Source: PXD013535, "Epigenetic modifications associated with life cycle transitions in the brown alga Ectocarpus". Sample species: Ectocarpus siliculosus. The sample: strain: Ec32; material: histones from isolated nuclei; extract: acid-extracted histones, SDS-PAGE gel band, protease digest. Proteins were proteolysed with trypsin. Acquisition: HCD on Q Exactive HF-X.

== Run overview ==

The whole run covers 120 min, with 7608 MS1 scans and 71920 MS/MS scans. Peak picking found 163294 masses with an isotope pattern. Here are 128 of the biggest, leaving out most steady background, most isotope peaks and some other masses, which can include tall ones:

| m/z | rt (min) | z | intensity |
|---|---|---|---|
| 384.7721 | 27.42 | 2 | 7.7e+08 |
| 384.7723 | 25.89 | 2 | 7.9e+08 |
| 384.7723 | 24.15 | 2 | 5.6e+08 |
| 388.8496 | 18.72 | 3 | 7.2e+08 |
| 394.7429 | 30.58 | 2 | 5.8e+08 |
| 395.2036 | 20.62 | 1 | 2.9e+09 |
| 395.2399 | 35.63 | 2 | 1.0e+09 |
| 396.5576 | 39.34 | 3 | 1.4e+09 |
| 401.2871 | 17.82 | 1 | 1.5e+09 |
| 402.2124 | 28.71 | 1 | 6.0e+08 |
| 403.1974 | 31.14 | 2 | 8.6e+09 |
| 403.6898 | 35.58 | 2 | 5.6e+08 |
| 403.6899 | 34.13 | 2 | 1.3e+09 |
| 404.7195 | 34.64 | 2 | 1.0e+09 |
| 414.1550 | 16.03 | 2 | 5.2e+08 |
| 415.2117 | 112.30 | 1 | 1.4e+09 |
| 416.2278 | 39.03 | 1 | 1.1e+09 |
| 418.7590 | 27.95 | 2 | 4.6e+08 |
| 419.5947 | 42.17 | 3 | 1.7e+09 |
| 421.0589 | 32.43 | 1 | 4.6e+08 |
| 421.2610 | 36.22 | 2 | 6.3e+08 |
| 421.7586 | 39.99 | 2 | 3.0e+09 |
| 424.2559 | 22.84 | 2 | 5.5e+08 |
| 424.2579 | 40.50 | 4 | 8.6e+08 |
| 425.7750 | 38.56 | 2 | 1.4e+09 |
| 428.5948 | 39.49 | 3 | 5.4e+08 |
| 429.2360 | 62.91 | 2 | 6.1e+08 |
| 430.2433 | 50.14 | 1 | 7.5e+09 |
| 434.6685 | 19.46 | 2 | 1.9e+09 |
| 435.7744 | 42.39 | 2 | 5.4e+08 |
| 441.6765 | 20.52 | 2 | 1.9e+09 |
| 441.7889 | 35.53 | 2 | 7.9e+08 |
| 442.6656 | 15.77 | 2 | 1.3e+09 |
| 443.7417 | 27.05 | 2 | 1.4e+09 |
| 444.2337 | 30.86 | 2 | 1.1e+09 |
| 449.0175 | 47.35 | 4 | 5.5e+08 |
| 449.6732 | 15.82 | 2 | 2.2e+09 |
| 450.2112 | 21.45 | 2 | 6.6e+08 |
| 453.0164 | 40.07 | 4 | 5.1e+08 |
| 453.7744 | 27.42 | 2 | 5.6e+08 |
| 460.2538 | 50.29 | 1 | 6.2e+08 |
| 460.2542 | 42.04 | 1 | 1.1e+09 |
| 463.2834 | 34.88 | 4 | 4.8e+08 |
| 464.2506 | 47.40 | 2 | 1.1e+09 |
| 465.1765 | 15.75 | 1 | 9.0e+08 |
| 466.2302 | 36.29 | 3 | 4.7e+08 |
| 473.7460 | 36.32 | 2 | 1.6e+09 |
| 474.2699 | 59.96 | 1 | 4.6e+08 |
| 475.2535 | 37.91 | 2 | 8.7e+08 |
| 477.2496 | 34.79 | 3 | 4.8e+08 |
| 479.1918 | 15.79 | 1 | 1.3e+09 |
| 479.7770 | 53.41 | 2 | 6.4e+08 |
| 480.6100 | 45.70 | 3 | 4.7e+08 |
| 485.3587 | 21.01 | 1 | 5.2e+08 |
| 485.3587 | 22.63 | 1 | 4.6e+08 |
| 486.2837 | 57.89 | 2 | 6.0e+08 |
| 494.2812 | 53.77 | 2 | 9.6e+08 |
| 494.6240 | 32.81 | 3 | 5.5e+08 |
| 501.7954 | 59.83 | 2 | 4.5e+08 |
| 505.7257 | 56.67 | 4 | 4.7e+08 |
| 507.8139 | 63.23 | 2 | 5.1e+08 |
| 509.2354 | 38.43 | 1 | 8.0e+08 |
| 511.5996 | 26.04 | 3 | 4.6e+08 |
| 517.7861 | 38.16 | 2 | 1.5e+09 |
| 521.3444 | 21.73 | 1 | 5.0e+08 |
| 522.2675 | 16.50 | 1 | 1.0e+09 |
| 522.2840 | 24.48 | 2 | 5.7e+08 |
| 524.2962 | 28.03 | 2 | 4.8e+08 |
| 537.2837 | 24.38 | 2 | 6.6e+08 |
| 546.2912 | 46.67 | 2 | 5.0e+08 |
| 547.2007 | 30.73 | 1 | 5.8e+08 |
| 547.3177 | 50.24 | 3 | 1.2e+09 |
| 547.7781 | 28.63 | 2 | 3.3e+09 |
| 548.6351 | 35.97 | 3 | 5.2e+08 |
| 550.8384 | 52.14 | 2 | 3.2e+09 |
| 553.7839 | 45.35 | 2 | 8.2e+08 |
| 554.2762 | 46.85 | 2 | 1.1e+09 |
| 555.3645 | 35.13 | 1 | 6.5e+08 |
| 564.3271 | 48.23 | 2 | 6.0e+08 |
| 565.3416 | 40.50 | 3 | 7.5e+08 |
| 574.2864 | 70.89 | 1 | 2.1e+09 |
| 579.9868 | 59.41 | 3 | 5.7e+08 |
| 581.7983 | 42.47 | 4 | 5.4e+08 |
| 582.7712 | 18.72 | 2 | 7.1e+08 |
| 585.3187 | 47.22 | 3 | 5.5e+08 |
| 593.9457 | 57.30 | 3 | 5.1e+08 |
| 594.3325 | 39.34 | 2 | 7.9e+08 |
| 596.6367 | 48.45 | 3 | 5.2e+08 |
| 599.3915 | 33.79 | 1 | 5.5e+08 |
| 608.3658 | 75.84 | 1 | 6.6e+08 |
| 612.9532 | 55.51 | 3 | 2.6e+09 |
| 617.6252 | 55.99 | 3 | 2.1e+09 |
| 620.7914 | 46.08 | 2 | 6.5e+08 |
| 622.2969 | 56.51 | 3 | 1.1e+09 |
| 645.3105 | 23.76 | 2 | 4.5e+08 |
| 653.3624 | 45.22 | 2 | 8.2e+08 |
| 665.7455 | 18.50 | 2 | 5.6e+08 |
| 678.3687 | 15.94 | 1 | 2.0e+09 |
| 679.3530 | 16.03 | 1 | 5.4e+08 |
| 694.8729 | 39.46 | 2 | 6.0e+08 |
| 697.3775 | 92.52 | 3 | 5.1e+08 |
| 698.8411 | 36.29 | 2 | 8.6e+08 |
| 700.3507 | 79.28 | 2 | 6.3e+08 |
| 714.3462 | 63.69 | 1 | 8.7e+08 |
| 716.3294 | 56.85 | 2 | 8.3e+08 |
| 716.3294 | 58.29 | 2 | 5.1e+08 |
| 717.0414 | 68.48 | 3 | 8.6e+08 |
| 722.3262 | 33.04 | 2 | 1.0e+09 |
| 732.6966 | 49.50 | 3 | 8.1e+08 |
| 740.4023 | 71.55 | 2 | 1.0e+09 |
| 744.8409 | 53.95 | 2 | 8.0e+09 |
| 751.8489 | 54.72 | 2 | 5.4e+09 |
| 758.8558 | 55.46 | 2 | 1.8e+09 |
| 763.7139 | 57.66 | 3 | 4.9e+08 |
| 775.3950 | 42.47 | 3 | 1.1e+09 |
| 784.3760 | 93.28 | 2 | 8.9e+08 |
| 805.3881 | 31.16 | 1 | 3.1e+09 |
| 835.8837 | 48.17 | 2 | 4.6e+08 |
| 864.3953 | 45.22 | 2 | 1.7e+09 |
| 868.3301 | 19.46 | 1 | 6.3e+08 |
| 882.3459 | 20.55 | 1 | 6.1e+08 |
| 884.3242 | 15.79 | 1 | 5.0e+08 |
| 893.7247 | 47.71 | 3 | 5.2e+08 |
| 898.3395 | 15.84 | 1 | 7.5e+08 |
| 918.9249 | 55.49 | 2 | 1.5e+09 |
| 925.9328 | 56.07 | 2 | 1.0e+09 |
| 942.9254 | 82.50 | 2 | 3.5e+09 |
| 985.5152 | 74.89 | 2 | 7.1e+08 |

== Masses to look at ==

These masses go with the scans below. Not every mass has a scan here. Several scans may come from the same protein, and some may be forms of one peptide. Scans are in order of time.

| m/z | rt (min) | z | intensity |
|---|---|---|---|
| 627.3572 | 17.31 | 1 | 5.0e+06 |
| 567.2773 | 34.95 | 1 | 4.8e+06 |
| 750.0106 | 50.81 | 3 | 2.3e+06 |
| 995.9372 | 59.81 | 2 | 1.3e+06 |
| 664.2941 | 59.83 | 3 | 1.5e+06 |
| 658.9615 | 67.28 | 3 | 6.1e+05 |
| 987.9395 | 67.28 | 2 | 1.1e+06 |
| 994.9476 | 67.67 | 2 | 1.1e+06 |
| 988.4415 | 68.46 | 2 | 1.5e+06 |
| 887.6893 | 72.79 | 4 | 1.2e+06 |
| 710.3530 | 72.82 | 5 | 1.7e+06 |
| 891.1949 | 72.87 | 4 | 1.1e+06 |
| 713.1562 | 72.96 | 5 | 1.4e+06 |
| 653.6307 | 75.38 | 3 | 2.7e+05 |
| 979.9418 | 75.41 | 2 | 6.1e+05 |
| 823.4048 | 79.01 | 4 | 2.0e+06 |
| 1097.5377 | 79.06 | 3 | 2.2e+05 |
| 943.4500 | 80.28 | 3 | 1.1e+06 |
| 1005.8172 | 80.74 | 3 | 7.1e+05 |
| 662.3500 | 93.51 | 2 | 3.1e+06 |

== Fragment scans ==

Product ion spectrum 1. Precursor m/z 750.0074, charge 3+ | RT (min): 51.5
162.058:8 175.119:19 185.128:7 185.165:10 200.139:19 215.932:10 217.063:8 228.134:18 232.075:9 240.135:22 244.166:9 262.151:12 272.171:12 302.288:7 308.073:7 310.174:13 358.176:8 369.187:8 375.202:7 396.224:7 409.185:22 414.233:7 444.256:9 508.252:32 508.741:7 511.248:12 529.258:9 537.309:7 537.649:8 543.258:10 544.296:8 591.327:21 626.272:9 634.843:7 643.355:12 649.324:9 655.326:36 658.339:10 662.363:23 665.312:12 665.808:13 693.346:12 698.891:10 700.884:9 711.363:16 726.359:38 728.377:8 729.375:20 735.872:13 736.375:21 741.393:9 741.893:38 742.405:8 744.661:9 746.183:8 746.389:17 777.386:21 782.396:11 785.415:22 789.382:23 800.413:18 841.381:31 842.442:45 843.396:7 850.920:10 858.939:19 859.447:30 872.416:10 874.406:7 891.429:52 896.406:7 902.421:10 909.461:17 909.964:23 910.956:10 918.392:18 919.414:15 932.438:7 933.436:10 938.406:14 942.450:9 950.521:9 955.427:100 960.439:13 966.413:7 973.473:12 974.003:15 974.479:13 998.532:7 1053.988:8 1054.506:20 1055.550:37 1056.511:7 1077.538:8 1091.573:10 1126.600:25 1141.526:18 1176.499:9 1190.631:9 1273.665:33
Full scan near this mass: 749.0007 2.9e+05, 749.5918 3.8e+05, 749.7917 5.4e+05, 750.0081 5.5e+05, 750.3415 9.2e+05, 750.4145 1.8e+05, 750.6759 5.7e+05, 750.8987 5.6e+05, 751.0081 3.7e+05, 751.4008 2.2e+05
Peak annotations: 955.427 y8, 891.429 y8-64, 726.359 y6, 655.326 y5, 508.252 y4, 841.381 y7, 662.363 y6-64, 409.185 y3, 240.135 b2-18, 591.327 y5-64, 777.386 y7-64, 729.375 b7, 1054.506 y9, 175.119 y1, 800.413 b8, 1141.526 y10, 711.363 b7-18, 938.406 y8-17, 960.439 b9, 262.151 y2, 511.248 b5-18, 782.396 b8-18, 444.256 y4-64, 1176.499 b11-18, 529.258 b5, 396.224 b4-18, 414.233 b4
Putative peptide: EKGVDTVAC(+57.02)M(+15.99)SVNDAFVM(+15.99)SR
ID confidence: firm
Source protein: Peroxyredoxin (PRX5, D8LG20)
Further peaks fit a co-eluting peptide: QVFAGGVGGSNAALPR (2+, m/z 750.90): 228.134 b2, 272.171 y2, 375.202 b3, 842.442 y9, 998.532 y11, 1055.550 y12, 1126.600 y13, 1273.665 y14

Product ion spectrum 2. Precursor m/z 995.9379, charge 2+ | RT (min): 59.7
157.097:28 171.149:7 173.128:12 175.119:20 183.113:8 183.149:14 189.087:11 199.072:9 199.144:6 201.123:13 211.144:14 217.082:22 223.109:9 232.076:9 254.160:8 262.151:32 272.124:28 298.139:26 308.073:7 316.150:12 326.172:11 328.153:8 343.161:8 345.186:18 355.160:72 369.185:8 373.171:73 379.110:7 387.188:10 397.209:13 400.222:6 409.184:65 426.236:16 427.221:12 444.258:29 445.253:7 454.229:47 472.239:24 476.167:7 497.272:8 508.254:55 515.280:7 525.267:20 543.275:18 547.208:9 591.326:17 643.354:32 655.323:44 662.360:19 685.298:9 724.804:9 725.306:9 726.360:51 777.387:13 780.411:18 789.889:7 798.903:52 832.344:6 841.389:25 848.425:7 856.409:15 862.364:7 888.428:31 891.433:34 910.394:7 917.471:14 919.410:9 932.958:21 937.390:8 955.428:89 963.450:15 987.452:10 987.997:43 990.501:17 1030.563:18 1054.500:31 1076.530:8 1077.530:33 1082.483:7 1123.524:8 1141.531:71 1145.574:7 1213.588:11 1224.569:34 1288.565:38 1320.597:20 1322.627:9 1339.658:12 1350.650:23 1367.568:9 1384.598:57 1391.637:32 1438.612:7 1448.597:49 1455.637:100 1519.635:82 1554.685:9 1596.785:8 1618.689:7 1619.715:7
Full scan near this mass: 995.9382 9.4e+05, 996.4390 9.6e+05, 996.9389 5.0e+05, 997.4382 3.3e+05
Compared with scan 1, this peptide measures about 257.14 Da lighter. Shared peaks include scan 1's y3, y4, y5, y6, y7, y8, y9 and y10. Moved by the same mass: that scan's b4 to 157.097 (b2 here), b5 to 272.124 (b3 here), b7 to 472.239 (b5 here), b8 to 543.275 (b6 here).
Peak annotations: 1455.637 y13-64, 955.428 y8, 1519.635 y13, 373.171 b4, 355.160 b4-18, 1141.531 y10, 409.184 y3, 1384.598 y12-64, 508.254 y4, 726.360 y6, 1448.597 y12, 454.229 b5-18, 655.323 y5, 1288.565 y11, 891.433 y8-64, 1224.569 y11-64, 1077.530 y10-64, 262.151 y2, 1054.500 y9, 444.258 y4-64, 157.097 b2, 272.124 b3, 298.139 int VDT-18, 841.389 y7, 472.239 b5, 217.082 int DT, 525.267 b6-18, 175.119 y1, 662.360 y6-64, 543.275 b6, 345.186 y3-64, 591.326 y5-64, 990.501 y9-64, 201.123 int TV, 777.387 y7-64, 316.150 int VDT, 173.128 int TV-28, 189.087 int DT-28, 387.188 int DTVA, 199.072 int DT-18, 232.076 int AC(+57.02), 725.306 y12(2+)+i, 724.804 y12(2+), 685.298 b7-18, 183.113 int TV-18, 1123.524 y10-18, 515.280 a6, 379.110 int AC(+57.02)M(+15.99), 308.073 int C(+57.02)M(+15.99), 1618.689 y14
Putative peptide: GVDTVAC(+57.02)M(+15.99)SVNDAFVM(+15.99)SR
ID confidence: firm
Source protein: Peroxyredoxin (PRX5, D8LG20)

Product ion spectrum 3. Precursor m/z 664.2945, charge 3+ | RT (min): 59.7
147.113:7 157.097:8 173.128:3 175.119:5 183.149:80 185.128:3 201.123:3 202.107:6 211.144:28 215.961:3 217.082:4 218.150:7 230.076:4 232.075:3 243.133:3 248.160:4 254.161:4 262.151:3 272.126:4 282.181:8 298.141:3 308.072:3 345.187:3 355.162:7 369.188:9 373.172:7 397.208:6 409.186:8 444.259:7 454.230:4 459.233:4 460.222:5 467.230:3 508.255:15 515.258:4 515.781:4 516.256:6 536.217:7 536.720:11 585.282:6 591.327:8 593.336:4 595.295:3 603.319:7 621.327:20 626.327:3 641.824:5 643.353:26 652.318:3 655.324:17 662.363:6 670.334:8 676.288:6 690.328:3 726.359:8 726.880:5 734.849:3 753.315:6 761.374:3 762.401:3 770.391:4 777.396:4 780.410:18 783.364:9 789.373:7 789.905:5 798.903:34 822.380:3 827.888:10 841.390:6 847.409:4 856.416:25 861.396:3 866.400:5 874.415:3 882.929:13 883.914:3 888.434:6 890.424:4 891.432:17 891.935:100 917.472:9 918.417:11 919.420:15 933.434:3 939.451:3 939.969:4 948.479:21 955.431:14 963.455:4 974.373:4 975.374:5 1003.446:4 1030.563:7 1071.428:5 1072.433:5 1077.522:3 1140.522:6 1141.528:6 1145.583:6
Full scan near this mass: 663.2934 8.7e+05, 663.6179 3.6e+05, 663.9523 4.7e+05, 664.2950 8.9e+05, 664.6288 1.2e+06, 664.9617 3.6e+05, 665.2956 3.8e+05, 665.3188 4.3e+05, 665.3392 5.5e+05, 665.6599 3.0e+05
The same neutral mass as scan 2, in a different charge state and at about the same time. Recurring here: scan 2's y2, y3, y4, y5, y6, y7, y8 and y10.
Peak annotations: 655.324 y5, 891.432 y8-64, 508.255 y4, 955.431 y8, 409.186 y3, 726.359 y6, 157.097 b2, 591.327 y5-64, 355.162 b4-18, 444.259 y4-64, 373.172 b4, 841.390 y7, 1141.528 y10, 662.363 y6-64, 175.119 y1, 272.126 b3, 454.230 b5-18, 345.187 y3-64, 262.151 y2
Putative peptide: GVDTVAC(+57.02)M(+15.99)SVNDAFVM(+15.99)SR
ID confidence: good
Source protein: Peroxyredoxin (PRX5, D8LG20)

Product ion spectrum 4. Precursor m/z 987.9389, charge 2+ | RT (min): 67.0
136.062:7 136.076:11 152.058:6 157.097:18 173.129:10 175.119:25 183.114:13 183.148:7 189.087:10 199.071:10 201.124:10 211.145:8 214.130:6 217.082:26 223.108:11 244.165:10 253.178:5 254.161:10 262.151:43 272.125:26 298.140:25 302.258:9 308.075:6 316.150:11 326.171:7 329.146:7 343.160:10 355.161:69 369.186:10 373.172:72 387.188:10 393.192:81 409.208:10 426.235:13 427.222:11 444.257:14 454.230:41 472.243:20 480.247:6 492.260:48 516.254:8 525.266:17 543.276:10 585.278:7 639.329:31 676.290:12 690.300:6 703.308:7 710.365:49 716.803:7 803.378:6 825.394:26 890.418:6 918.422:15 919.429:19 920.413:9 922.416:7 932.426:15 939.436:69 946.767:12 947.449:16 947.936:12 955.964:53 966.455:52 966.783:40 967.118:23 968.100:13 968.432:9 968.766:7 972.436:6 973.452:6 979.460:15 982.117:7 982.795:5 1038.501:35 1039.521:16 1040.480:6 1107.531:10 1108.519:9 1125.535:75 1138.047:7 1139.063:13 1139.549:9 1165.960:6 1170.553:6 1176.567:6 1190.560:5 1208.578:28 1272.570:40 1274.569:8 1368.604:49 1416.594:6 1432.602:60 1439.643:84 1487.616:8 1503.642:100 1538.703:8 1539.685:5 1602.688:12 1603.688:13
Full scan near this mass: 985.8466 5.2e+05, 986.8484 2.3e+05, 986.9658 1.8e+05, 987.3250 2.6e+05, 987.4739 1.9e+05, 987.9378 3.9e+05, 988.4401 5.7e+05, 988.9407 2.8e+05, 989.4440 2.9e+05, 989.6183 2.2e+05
Against scan 2, the neutral mass is about 16.00 Da lighter. Recurring here: scan 2's b2, b3, b4, b5, b6, y1 and y2. Moved by the same mass: scan 2's y3 to 393.192, y4 to 492.260, y5 to 639.329, y6 to 710.365, y7 to 825.394.
Peak annotations: 1503.642 y13, 1439.643 y13-64, 393.192 y3, 1125.535 y10, 373.172 b4, 939.436 y8, 355.161 b4-18, 1432.602 y12, 1368.604 y12-64, 710.365 y6, 492.260 y4, 262.151 y2, 454.230 b5-18, 1272.570 y11, 1038.501 y9, 639.329 y5, 1208.578 y11-64, 272.125 b3, 825.394 y7, 217.082 int DT, 298.140 int VDT-18, 175.119 y1, 472.243 b5, 157.097 b2, 525.266 b6-18, 183.114 int TV-18, 316.150 int VDT, 199.071 int DT-18, 387.188 int DTVA, 201.124 int TV, 173.129 int TV-28, 543.276 b6, 1107.531 y10-18, 189.087 int DT-28, 1108.519 y10-17, 1538.703 y14-64, 922.416 y8-17, 703.308 b7, 716.803 y12(2+), 329.146 int VND, 308.075 int C(+57.02)M(+15.99)
Putative peptide: GVDTVAC(+57.02)M(+15.99)SVNDAFVMSR
ID confidence: firm
Source protein: Peroxyredoxin (PRX5, D8LG20)

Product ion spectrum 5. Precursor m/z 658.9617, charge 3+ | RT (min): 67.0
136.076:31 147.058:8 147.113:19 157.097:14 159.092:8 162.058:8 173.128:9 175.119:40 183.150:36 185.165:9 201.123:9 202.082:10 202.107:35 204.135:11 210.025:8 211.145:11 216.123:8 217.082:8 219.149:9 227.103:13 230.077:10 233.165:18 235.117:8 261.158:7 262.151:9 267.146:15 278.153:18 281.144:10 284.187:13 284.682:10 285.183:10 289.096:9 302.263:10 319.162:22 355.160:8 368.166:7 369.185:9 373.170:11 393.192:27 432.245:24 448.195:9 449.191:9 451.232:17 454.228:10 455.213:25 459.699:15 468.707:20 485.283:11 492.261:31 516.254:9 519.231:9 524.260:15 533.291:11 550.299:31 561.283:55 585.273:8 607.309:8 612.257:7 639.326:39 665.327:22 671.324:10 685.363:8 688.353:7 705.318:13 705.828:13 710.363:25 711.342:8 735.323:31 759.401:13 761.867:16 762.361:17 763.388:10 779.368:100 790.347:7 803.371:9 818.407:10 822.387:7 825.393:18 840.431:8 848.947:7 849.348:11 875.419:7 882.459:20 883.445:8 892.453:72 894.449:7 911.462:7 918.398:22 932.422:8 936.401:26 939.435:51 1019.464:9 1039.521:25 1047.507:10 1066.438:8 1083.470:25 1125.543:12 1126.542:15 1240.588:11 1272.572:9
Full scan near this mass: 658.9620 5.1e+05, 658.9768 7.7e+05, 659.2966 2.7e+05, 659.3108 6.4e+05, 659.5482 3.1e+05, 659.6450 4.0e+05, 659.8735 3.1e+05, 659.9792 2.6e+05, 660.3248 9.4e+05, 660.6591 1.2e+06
The same neutral mass as scan 4, in a different charge state and at about the same time. Shared peaks include scan 4's y3, y4, y5, y6, y7, y8, y10 and y11.
Peak annotations: 939.435 y8, 175.119 y1, 639.326 y5, 492.261 y4, 393.192 y3, 710.363 y6, 825.393 y7, 1126.542 y10+i, 157.097 b2, 1125.543 y10, 373.170 b4, 454.228 b5-18, 1272.572 y11, 262.151 y2, 355.160 b4-18
Putative peptide: GVDTVAC(+57.02)M(+15.99)SVNDAFVMSR
ID confidence: firm
Source protein: Peroxyredoxin (PRX5, D8LG20)

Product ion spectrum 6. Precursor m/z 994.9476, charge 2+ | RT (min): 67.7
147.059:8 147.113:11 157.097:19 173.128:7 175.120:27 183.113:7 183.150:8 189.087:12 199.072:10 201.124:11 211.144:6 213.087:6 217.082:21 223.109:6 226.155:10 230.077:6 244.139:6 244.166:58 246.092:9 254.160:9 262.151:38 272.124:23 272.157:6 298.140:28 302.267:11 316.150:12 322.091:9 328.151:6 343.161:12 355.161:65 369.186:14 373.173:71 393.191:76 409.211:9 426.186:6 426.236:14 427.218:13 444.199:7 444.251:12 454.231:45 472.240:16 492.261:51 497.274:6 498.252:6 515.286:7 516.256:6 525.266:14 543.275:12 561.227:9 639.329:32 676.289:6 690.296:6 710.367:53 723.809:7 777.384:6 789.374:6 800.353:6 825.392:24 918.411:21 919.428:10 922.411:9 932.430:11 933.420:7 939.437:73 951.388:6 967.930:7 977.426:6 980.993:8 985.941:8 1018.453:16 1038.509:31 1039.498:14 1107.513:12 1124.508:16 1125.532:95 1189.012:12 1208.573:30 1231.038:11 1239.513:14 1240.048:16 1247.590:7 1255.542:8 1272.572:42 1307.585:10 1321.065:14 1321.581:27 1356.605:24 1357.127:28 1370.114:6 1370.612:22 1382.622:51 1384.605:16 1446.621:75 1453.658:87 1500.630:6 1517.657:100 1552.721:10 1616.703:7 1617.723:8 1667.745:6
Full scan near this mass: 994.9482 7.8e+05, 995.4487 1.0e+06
Compared with scan 2, this peptide measures about 1.98 Da lighter. The peaks in common include that scan's b2, b3, b4, b5, b6, y1 and y2. Moved by the same mass, divided by the ion's charge: that scan's y12 to 1446.621, y12(2+) to 723.809, y13 to 1517.657.
Peak annotations: 1517.657 y13, 1453.658 y13-64, 393.191 y3, 1446.621 y12, 373.173 b4, 355.161 b4-18, 710.367 y6, 1382.622 y12-64, 492.261 y4, 454.231 b5-18, 262.151 y2, 639.329 y5, 298.140 int VDT-18, 175.120 y1, 272.124 b3, 157.097 b2, 472.240 b5, 525.266 b6-18, 543.275 b6, 316.150 int VDT, 343.161 int VND(+14.02), 1552.721 y14-64, 985.941 parent-18(2+), 515.286 a6, 723.809 y12(2+), 1500.630 y13-17, 800.353 y14-17(2+), 244.139 y2-18
Putative peptide: GVDTVAC(+57.02)M(+15.99)SVND(+14.02)AFVMSR
ID confidence: fair
Source protein: Peroxyredoxin (PRX5, D8LG20), if the peptide is right

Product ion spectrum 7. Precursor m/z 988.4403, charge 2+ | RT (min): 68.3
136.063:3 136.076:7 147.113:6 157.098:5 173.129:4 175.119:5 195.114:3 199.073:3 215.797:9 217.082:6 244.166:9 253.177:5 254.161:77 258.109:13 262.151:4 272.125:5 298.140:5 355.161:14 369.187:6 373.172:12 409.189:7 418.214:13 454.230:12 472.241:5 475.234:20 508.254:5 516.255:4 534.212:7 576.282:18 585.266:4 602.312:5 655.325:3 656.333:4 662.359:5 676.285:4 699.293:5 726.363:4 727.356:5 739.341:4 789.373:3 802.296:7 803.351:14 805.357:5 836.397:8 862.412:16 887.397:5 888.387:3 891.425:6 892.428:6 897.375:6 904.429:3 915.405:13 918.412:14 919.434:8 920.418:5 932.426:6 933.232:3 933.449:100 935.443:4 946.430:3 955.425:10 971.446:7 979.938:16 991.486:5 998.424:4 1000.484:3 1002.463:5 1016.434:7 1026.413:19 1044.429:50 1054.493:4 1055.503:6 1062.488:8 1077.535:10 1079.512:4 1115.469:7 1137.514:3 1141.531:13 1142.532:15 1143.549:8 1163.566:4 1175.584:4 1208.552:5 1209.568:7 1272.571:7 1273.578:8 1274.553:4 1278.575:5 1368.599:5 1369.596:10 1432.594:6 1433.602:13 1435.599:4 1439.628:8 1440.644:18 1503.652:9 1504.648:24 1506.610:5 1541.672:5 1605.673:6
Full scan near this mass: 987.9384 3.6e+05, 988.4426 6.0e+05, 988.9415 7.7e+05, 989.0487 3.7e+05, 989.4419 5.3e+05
Peak annotations: 1504.648 y13+i, 1142.532 y10+i, 355.161 b4-18, 1433.602 y12+i, 1141.531 y10, 373.172 b4, 454.230 b5-18, 955.425 y8, 1077.535 y10-64, 1369.596 y12-64+i, 1503.652 y13, 1273.578 y11+i, 409.189 y3, 1272.571 y11, 1432.594 y12, 1055.503 y9+i, 1368.599 y12-64, 508.254 y4, 272.125 b3, 472.241 b5, 175.119 y1, 157.098 b2, 662.359 y6-64, 262.151 y2, 726.363 y6, 1054.493 y9, 656.333 y5+i, 655.325 y5
Putative peptide: GVDTVAC(+57.02)MSVNDAFVM(+15.99)SR selected as M+1
ID confidence: good
Source protein: Peroxyredoxin (PRX5, D8LG20)

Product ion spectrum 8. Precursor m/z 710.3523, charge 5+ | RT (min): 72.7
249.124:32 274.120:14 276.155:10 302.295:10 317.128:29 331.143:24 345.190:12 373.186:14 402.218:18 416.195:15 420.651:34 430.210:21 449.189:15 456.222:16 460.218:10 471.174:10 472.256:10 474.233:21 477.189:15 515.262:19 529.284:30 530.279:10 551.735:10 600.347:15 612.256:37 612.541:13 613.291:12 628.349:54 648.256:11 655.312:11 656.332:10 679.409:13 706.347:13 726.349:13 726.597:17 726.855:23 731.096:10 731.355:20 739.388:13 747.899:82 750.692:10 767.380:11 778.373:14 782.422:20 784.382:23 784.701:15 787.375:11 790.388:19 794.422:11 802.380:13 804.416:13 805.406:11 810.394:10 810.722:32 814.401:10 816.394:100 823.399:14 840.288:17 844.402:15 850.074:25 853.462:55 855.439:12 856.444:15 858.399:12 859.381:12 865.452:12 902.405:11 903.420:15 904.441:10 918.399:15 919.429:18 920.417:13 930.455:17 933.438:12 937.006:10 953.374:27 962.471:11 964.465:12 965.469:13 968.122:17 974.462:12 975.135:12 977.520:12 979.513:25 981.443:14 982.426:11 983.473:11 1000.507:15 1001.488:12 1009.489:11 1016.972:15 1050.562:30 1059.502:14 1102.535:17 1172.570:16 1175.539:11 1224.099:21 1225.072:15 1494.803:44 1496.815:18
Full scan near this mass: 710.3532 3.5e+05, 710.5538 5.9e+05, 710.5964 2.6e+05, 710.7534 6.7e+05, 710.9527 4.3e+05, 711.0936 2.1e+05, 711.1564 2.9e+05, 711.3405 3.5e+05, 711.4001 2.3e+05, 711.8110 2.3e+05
Peak annotations: 816.394 y21(3+), 747.899 y13(2+), 853.462 b9, 628.349 b6, 1494.803 y13, 529.284 b5, 1050.562 y9, 317.128 int C(+57.02)GV, 850.074 y22(3+), 979.513 y8, 331.143 int IC(+57.02)G, 1224.099 y21(2+), 474.233 int PGAFT, 430.210 int VIC(+57.02)G, 782.422 b8, 373.186 int PGAF, 739.388 y13-17(2+), 679.409 y5, 1175.539 y20(2+), 276.155 y2, 472.256 b4
Putative peptide: VVIC(+57.02)GVPGAFTPTC(+57.02)DDNHLPSFIANADKFKEK
ID confidence: good
Source protein: Peroxyredoxin (PRX5, D8LG20)

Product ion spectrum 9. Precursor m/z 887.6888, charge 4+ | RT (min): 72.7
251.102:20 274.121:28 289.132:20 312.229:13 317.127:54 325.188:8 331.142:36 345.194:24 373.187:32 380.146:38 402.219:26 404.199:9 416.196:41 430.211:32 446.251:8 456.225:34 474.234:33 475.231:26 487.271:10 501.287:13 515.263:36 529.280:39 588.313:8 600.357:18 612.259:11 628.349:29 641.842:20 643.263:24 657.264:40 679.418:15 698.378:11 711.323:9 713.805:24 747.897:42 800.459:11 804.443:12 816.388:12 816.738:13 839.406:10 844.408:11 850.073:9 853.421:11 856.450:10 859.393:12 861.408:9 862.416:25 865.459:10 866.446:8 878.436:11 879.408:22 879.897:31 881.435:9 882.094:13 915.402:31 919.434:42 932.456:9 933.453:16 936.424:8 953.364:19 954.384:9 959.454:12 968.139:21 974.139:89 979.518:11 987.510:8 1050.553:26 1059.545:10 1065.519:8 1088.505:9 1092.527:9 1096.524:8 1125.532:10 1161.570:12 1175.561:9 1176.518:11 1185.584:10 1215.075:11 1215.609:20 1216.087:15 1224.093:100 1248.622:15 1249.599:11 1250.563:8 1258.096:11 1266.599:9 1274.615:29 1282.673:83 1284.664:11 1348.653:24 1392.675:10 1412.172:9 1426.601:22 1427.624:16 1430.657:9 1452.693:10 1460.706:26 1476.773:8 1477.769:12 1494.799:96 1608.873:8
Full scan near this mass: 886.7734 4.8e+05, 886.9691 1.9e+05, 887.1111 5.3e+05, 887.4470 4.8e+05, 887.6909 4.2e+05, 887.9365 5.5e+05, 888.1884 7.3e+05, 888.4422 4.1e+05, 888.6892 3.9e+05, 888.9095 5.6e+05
Same neutral mass as scan 8, in a different charge state and at about the same time. Shared peaks include scan 8's y8, y9, y13, y13(2+), y20(2+), y21(2+), y21(3+) and y22(3+).
Peak annotations: 1224.093 y21(2+), 1494.799 y13, 974.139 y26(3+), 317.127 int C(+57.02)GV, 747.897 y13(2+), 529.280 b5, 331.142 int IC(+57.02)G, 474.234 int PGAFT, 373.187 int PGAF, 430.211 int VIC(+57.02)G, 628.349 b6, 1274.615 y22(2+), 1050.553 y9, 1460.706 y26(2+), 600.357 a6, 679.418 y5, 312.229 b3, 501.287 a5, 804.443 y14(2+), 1477.769 y13-17, 816.388 y21(3+), 1249.599 b23(2+), 1215.075 y21-18(2+), 979.518 y8, 1175.561 y20(2+), 850.073 y22(3+), 1412.172 y25(2+), 1476.773 y13-18, 987.510 y17(2+), 325.188 int VPGA
Putative peptide: VVIC(+57.02)GVPGAFTPTC(+57.02)DDNHLPSFIANADKFKEK
ID confidence: good
Source protein: Peroxyredoxin (PRX5, D8LG20)

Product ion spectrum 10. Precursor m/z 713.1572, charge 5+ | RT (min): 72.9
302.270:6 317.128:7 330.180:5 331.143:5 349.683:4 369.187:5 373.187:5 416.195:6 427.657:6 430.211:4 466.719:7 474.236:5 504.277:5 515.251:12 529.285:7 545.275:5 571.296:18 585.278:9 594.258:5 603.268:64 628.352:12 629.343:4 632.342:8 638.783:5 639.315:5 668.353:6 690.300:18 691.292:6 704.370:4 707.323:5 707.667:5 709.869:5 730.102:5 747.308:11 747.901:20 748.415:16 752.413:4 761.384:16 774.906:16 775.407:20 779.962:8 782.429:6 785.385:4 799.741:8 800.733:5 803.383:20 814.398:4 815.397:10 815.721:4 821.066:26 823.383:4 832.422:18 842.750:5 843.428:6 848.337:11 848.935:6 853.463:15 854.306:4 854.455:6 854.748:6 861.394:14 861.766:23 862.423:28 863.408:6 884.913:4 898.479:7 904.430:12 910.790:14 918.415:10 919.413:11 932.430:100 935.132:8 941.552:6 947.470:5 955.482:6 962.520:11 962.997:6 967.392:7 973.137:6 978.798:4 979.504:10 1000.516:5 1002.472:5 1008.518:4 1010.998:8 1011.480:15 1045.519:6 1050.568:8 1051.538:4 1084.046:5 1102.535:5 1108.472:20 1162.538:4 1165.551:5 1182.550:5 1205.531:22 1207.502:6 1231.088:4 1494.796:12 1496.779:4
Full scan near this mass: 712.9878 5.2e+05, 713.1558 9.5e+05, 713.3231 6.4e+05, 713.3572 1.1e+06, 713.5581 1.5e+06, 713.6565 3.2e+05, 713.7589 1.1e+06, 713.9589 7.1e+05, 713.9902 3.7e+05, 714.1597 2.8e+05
Peak annotations: 821.066 y21(3+), 747.901 y13(2+), 853.463 b9, 628.352 b6, 1494.796 y13, 979.504 y8, 1050.568 y9, 529.285 b5, 854.748 y22(3+), 782.429 b8, 1000.516 b10, 1182.550 y20(2+), 978.798 y26(3+), 1231.088 y21(2+)
Putative peptide: VVIC(+57.02)GVPGAFTPTC(+71.04)DDNHLPSFIANADKFKEK
ID confidence: speculative
Source protein: Peroxyredoxin (PRX5, D8LG20), if the peptide is right

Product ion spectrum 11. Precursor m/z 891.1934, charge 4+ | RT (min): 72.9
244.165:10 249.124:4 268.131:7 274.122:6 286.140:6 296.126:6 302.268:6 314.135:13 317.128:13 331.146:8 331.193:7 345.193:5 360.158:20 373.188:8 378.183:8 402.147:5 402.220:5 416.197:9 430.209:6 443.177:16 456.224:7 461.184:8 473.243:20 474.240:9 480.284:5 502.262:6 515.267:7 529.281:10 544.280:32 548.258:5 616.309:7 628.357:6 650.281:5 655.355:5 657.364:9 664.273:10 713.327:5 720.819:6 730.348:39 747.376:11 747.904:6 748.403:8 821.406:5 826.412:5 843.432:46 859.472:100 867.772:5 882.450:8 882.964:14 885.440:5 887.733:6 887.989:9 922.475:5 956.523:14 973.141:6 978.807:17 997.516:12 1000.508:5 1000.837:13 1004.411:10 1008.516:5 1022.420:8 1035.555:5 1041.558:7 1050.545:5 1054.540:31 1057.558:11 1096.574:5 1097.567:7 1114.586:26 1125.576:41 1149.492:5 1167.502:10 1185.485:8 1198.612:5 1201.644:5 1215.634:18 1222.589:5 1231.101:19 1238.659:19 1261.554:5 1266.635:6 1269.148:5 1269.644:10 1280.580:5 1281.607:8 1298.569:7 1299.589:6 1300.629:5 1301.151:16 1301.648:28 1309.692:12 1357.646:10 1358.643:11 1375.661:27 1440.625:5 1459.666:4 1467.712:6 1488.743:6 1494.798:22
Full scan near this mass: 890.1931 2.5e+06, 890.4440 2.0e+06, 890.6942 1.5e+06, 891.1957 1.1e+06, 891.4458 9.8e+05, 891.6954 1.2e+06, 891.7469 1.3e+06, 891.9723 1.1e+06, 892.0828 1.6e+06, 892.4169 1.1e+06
Peak annotations: 1375.661 b26-18(2+), 1494.798 y13, 1231.101 y21(2+), 978.807 y26(3+), 529.281 b5, 1281.607 y22(2+), 748.403 y13(2+)+i, 747.904 y13(2+), 628.357 b6, 1467.712 y26(2+), 1198.612 b12, 1050.545 y9, 1222.589 y21-17(2+)
Putative peptide: VVIC(+57.02)GVPGAFTPTC(+71.04)DDNHLPSFIANADKFKEK
ID confidence: speculative
Source protein: Peroxyredoxin (PRX5, D8LG20), if the peptide is right

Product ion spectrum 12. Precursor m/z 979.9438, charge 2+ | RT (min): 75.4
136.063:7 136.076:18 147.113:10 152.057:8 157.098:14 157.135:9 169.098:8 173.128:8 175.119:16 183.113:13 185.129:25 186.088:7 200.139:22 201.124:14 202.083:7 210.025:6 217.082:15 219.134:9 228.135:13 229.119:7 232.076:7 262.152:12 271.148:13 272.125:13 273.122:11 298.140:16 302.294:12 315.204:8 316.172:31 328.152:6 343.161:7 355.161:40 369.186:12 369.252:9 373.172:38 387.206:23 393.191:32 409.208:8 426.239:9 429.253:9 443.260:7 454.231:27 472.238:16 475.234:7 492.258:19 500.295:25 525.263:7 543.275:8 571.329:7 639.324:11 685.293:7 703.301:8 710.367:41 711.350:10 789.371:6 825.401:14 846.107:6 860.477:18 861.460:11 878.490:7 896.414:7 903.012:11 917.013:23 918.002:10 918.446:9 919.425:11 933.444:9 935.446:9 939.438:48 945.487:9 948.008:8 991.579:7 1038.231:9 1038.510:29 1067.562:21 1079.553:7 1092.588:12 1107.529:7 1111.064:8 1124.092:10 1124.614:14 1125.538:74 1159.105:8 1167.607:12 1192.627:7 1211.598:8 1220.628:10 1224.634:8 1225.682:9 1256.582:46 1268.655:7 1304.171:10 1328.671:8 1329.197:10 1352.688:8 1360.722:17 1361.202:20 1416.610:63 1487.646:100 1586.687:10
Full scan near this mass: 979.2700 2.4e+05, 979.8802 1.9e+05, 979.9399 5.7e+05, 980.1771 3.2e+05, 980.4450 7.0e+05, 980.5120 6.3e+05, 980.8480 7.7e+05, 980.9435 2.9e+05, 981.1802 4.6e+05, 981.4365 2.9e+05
Relative to scan 4, this peptide measures about 15.99 Da lighter. Shared peaks include that scan's y3, y4, y5, y6, y7, y8, y9 and y10. Shifted by that mass: that scan's y11 to 1256.582, y12 to 1416.610, y13 to 1487.646.
Peak annotations: 1487.646 y13, 1125.538 y10, 1416.610 y12, 939.438 y8, 1256.582 y11, 710.367 y6, 355.161 b4-18, 373.172 b4, 393.191 y3, 1038.510 y9, 454.231 b5-18, 492.258 y4, 175.119 y1, 472.238 b5, 217.082 int DT, 825.401 y7, 157.098 b2, 201.124 int TV, 183.113 int TV-18, 272.125 b3, 262.152 y2, 639.324 y5, 543.275 b6, 173.128 int TV-28, 703.301 b7, 475.234 y4-17, 685.293 b7-18, 1107.529 y10-18, 525.263 b6-18, 232.076 int AC(+57.02)
Putative peptide: GVDTVAC(+57.02)MSVNDAFVMSR
ID confidence: firm
Source protein: Peroxyredoxin (PRX5, D8LG20)

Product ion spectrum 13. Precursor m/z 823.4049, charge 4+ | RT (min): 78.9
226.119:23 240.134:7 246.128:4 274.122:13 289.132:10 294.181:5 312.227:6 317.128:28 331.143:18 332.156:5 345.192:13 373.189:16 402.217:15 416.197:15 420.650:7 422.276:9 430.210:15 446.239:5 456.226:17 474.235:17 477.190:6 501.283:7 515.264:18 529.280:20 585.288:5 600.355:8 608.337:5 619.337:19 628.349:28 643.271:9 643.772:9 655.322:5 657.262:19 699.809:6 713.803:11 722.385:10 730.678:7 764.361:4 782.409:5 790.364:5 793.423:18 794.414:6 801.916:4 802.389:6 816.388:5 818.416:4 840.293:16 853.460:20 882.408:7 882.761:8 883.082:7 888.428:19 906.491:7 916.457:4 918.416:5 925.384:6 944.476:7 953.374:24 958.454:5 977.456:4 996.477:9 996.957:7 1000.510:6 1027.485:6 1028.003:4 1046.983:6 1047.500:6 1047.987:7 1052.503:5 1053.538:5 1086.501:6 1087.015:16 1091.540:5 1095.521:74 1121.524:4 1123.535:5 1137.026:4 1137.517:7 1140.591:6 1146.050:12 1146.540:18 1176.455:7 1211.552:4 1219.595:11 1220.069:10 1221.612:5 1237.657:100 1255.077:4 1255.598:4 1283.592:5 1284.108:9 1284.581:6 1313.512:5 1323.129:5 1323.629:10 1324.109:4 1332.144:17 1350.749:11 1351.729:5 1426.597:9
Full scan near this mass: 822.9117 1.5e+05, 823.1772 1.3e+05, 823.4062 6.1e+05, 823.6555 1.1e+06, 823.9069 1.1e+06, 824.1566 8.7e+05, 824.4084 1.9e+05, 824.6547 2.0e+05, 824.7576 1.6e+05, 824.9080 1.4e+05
Against scan 8, this peptide measures about 257.13 Da lighter. Shared peaks include scan 8's b5, b6, b8 and b9. Moved by the same mass, divided by the ion's charge: that scan's y5 to 422.276 (y3 here), y8 to 722.385 (y6 here), y9 to 793.423 (y7 here), y13 to 1237.657 (y11 here), y13(2+) to 619.337 (y11(2+) here).
Peak annotations: 1237.657 y11, 1095.521 y19(2+), 628.349 b6, 317.128 int C(+57.02)GV, 226.119 int PGA, 853.460 b9, 529.280 b5, 619.337 y11(2+), 888.428 y24(3+), 793.423 y7, 331.143 int IC(+57.02)G, 474.235 int PGAFT, 1332.144 y24(2+), 373.189 int VIC(+57.02), 1087.015 y19-17(2+), 430.210 int VIC(+57.02)G, 274.122 int IC(+57.02), 1146.050 y20(2+), 1350.749 y12, 1219.595 y21(2+), 1323.629 y24-17(2+), 722.385 y6, 996.477 y17(2+), 422.276 y3, 600.355 a6, 730.678 y19(3+), 906.491 y8, 501.283 a5, 1137.517 y20-17(2+), 1140.591 y10, 1027.485 b19(2+), 1046.983 y18(2+), 1086.501 y19-18(2+), 1000.510 b10, 312.227 b3, 1323.129 y24-18(2+), 782.409 b8, 294.181 y2, 1283.592 y23(2+), 608.337 y5, 446.239 int FIAN, 764.361 y20(3+), 246.128 int IC(+57.02)-28, 916.457 y16(2+), 1255.077 y22(2+), 1137.026 y20-18(2+)
Putative peptide: VVIC(+57.02)GVPGAFTPTC(+57.02)DDNHLPSFIANADKFK
ID confidence: firm
Source protein: Peroxyredoxin (PRX5, D8LG20)

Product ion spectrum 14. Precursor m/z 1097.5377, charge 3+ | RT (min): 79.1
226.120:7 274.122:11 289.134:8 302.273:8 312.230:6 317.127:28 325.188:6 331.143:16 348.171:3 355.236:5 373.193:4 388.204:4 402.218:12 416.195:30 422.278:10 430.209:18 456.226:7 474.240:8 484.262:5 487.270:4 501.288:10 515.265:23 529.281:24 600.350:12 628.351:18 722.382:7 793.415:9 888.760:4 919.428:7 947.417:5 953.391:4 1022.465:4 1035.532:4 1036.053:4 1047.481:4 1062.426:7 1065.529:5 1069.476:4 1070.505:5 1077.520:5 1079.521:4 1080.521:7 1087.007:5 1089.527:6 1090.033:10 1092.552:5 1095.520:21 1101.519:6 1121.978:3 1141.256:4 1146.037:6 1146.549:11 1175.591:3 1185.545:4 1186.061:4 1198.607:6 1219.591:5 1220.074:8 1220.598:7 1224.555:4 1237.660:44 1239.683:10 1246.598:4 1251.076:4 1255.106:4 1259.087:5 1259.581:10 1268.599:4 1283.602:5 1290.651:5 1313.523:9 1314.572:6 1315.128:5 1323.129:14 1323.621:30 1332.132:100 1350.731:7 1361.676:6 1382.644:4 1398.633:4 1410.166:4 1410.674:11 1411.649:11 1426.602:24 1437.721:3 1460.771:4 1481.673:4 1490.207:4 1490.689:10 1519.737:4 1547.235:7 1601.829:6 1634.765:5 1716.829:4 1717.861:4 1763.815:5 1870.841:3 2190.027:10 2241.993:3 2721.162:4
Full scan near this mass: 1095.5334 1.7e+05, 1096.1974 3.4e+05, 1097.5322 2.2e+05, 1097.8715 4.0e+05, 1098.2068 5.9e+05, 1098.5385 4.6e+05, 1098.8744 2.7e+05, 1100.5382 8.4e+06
Same neutral mass as scan 13, at another charge and at about the same time. Shared peaks include that scan's y7, y11, y12, y19(2+), y20(2+), y21(2+), y23(2+) and y24(2+).
Peak annotations: 1332.132 y24(2+), 1237.660 y11, 1323.621 y24-17(2+), 317.127 int C(+57.02)GV, 529.281 b5, 1095.520 y19(2+), 628.351 b6, 430.209 int VIC(+57.02)G, 331.143 int IC(+57.02)G, 1323.129 y24-18(2+), 600.350 a6, 274.122 int IC(+57.02), 1410.674 y26(2+)+i, 422.278 y3, 501.288 a5, 2190.027 y19, 1490.689 b28-17(2+), 793.415 y7, 226.120 int PGA, 1350.731 y12, 722.382 y6, 1601.829 y14, 312.230 b3, 325.188 int VPGA, 1146.037 y20(2+), 1198.607 b12, 1219.591 y21(2+), 1087.007 y19-17(2+), 1283.602 y23(2+), 373.193 int VIC(+57.02), 1481.673 y27-17(2+), 1410.166 y26(2+), 388.204 y7-18(2+), 1490.207 y27(2+), 1255.106 y22(2+), 1246.598 y22-17(2+)
Putative peptide: VVIC(+57.02)GVPGAFTPTC(+57.02)DDNHLPSFIANADKFK
ID confidence: firm
Source protein: Peroxyredoxin (PRX5, D8LG20)

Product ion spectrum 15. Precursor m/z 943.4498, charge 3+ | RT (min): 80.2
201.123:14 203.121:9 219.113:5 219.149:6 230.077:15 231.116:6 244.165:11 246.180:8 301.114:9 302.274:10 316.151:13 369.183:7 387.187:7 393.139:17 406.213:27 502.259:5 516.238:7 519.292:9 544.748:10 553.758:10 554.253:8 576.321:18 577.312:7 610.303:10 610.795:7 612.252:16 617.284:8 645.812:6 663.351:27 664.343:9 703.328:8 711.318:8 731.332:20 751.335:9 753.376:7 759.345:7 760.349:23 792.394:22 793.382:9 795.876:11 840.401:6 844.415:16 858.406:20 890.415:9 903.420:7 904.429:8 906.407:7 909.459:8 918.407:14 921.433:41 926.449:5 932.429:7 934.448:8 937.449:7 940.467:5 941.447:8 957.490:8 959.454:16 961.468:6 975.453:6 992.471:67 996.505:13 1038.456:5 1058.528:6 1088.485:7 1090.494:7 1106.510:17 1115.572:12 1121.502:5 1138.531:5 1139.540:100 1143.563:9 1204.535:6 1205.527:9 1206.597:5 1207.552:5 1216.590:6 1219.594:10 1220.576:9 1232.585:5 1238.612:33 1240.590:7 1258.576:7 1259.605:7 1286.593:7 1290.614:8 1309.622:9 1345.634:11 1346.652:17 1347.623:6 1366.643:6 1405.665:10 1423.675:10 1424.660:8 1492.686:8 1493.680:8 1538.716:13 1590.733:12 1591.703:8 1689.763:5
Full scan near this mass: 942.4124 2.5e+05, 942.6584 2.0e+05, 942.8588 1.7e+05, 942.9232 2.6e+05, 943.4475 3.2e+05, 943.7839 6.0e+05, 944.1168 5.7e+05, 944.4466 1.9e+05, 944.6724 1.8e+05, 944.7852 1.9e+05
Peak annotations: 1139.540 y10, 992.471 y9, 921.433 y8, 1238.612 y11, 406.213 y3, 663.351 y6, 760.349 b15(2+), 792.394 y7, 858.406 b8, 576.321 y5, 1106.510 b10, 959.454 b9, 230.077 int DGG, 201.123 b2, 1538.716 y15, 316.151 b3, 1590.733 b16, 795.876 b16(2+), 553.758 b10(2+), 610.303 b11(2+), 1405.665 b13, 1219.594 b11, 544.748 b10-18(2+), 1423.675 y14, 1220.576 y11-18, 301.114 int ADGG, 519.292 y4, 1309.622 y12, 751.335 b15-18(2+), 941.447 b9-18, 1290.614 b12, 246.180 y2, 904.429 y8-18+i, 703.328 b13(2+), 937.449 parent-18(3+), 903.420 y8-18, 610.795 y11-18(2+), 516.238 b5, 1088.485 b10-18, 759.345 b7, 369.183 b4-18, 387.187 b4, 645.812 b12(2+), 840.401 b8-18, 1366.643 y13, 975.453 y9-17, 926.449 y18-18(2+), 219.113 int FA
Putative peptide: SLDAEDKVTM(+15.99)LADGGAVFAEESGLC(+57.02)VK
ID confidence: firm
Source protein: Peroxyredoxin (PRX5, D8LG20)

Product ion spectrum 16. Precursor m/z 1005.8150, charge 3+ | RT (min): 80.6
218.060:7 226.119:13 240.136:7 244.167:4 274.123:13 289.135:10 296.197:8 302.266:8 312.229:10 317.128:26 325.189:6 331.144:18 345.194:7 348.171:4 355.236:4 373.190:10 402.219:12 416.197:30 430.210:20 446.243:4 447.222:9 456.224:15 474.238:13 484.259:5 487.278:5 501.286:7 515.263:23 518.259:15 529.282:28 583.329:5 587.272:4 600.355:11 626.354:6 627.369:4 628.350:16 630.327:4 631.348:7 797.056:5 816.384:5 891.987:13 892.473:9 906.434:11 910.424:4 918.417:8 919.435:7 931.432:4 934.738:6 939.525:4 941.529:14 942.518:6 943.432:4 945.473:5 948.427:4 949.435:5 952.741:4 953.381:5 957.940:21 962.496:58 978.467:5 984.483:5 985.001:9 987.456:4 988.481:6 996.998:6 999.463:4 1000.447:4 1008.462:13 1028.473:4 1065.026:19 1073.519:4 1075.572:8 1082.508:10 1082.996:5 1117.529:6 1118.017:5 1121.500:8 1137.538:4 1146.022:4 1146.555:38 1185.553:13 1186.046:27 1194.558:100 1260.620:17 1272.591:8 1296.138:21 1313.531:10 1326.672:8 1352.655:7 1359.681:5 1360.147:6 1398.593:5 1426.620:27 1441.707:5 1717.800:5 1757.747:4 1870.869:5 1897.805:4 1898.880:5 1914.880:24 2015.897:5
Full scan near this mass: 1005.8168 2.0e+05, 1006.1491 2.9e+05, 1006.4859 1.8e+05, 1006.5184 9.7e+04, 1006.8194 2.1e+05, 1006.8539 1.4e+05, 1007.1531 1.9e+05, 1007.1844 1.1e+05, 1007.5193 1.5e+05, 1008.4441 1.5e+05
Against scan 13, this peptide measures about 275.17 Da lighter. The peaks in common include that scan's b3, b5 and b6. Moved by the same mass, divided by the ion's charge: that scan's y6 to 447.222 (y4 here), y7 to 518.259 (y5 here), y11 to 962.496 (y9 here), y12 to 1075.572 (y10 here), y19(2+) to 957.940 (y17(2+) here).
Peak annotations: 1194.558 y22(2+), 962.496 y9, 529.282 b5, 1186.046 y22-17(2+), 317.128 int C(+57.02)GV, 1914.880 y17, 957.940 y17(2+), 430.210 int VIC(+57.02)G, 331.144 int IC(+57.02)G, 628.350 b6, 518.259 y5, 474.238 int PGAFT, 1008.462 y18(2+), 226.119 int PGA, 1185.553 y22-18(2+), 600.355 a6, 312.229 b3, 373.190 int VIC(+57.02), 447.222 y4, 1075.572 y10, 1272.591 y24(2+), 1326.672 y12, 631.348 y6, 501.286 a5, 1117.529 y20(2+), 325.189 int VPGA, 2015.897 y18, 1441.707 y13, 949.435 y17-17(2+), 945.473 y9-17, 1146.022 y21(2+), 999.463 y18-18(2+), 446.243 int FIAN, 630.327 int PSFIAN
Putative peptide: VVIC(+57.02)GVPGAFTPTC(+57.02)DDNHLPSFIANADK
ID confidence: firm
Source protein: Peroxyredoxin (PRX5, D8LG20)

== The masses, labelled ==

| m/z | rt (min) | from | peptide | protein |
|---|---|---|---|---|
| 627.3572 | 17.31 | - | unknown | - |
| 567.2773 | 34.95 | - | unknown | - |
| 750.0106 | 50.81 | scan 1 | EKGVDTVAC(+57.02)M(+15.99)SVNDAFVM(+15.99)SR | PRX5 |
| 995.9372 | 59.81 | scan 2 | GVDTVAC(+57.02)M(+15.99)SVNDAFVM(+15.99)SR | PRX5 |
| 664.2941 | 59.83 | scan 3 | GVDTVAC(+57.02)M(+15.99)SVNDAFVM(+15.99)SR | PRX5 |
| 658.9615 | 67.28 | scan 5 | GVDTVAC(+57.02)M(+15.99)SVNDAFVMSR | PRX5 |
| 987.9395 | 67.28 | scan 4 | GVDTVAC(+57.02)M(+15.99)SVNDAFVMSR | PRX5 |
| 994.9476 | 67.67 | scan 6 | GVDTVAC(+57.02)M(+15.99)SVND(+14.02)AFVMSR (uncertain) | PRX5, if the peptide is right |
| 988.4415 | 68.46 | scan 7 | GVDTVAC(+57.02)MSVNDAFVM(+15.99)SR selected as M+1 | PRX5 |
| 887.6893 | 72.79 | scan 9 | VVIC(+57.02)GVPGAFTPTC(+57.02)DDNHLPSFIANADKFKEK | PRX5 |
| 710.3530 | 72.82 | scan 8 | VVIC(+57.02)GVPGAFTPTC(+57.02)DDNHLPSFIANADKFKEK | PRX5 |
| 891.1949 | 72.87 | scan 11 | VVIC(+57.02)GVPGAFTPTC(+71.04)DDNHLPSFIANADKFKEK (only a guess) | PRX5, if the peptide is right |
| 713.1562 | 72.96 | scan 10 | VVIC(+57.02)GVPGAFTPTC(+71.04)DDNHLPSFIANADKFKEK (only a guess) | PRX5, if the peptide is right |
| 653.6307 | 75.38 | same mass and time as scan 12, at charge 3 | GVDTVAC(+57.02)MSVNDAFVMSR | PRX5 |
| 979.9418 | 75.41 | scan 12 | GVDTVAC(+57.02)MSVNDAFVMSR | PRX5 |
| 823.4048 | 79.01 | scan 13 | VVIC(+57.02)GVPGAFTPTC(+57.02)DDNHLPSFIANADKFK | PRX5 |
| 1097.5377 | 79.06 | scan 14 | VVIC(+57.02)GVPGAFTPTC(+57.02)DDNHLPSFIANADKFK | PRX5 |
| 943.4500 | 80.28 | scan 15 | SLDAEDKVTM(+15.99)LADGGAVFAEESGLC(+57.02)VK | PRX5 |
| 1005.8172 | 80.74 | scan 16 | VVIC(+57.02)GVPGAFTPTC(+57.02)DDNHLPSFIANADK | PRX5 |
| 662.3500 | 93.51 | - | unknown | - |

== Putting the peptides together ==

- Scans 1, 2, 3, 4, 5, 7, 8, 9, 12, 13, 14, 15 and 16: 6 peptides of Peroxyredoxin (PRX5, D8LG20). These scans cover residues 81-130 and 134-160 of its 205 residues. Scans 6, 10 and 11 may belong here too.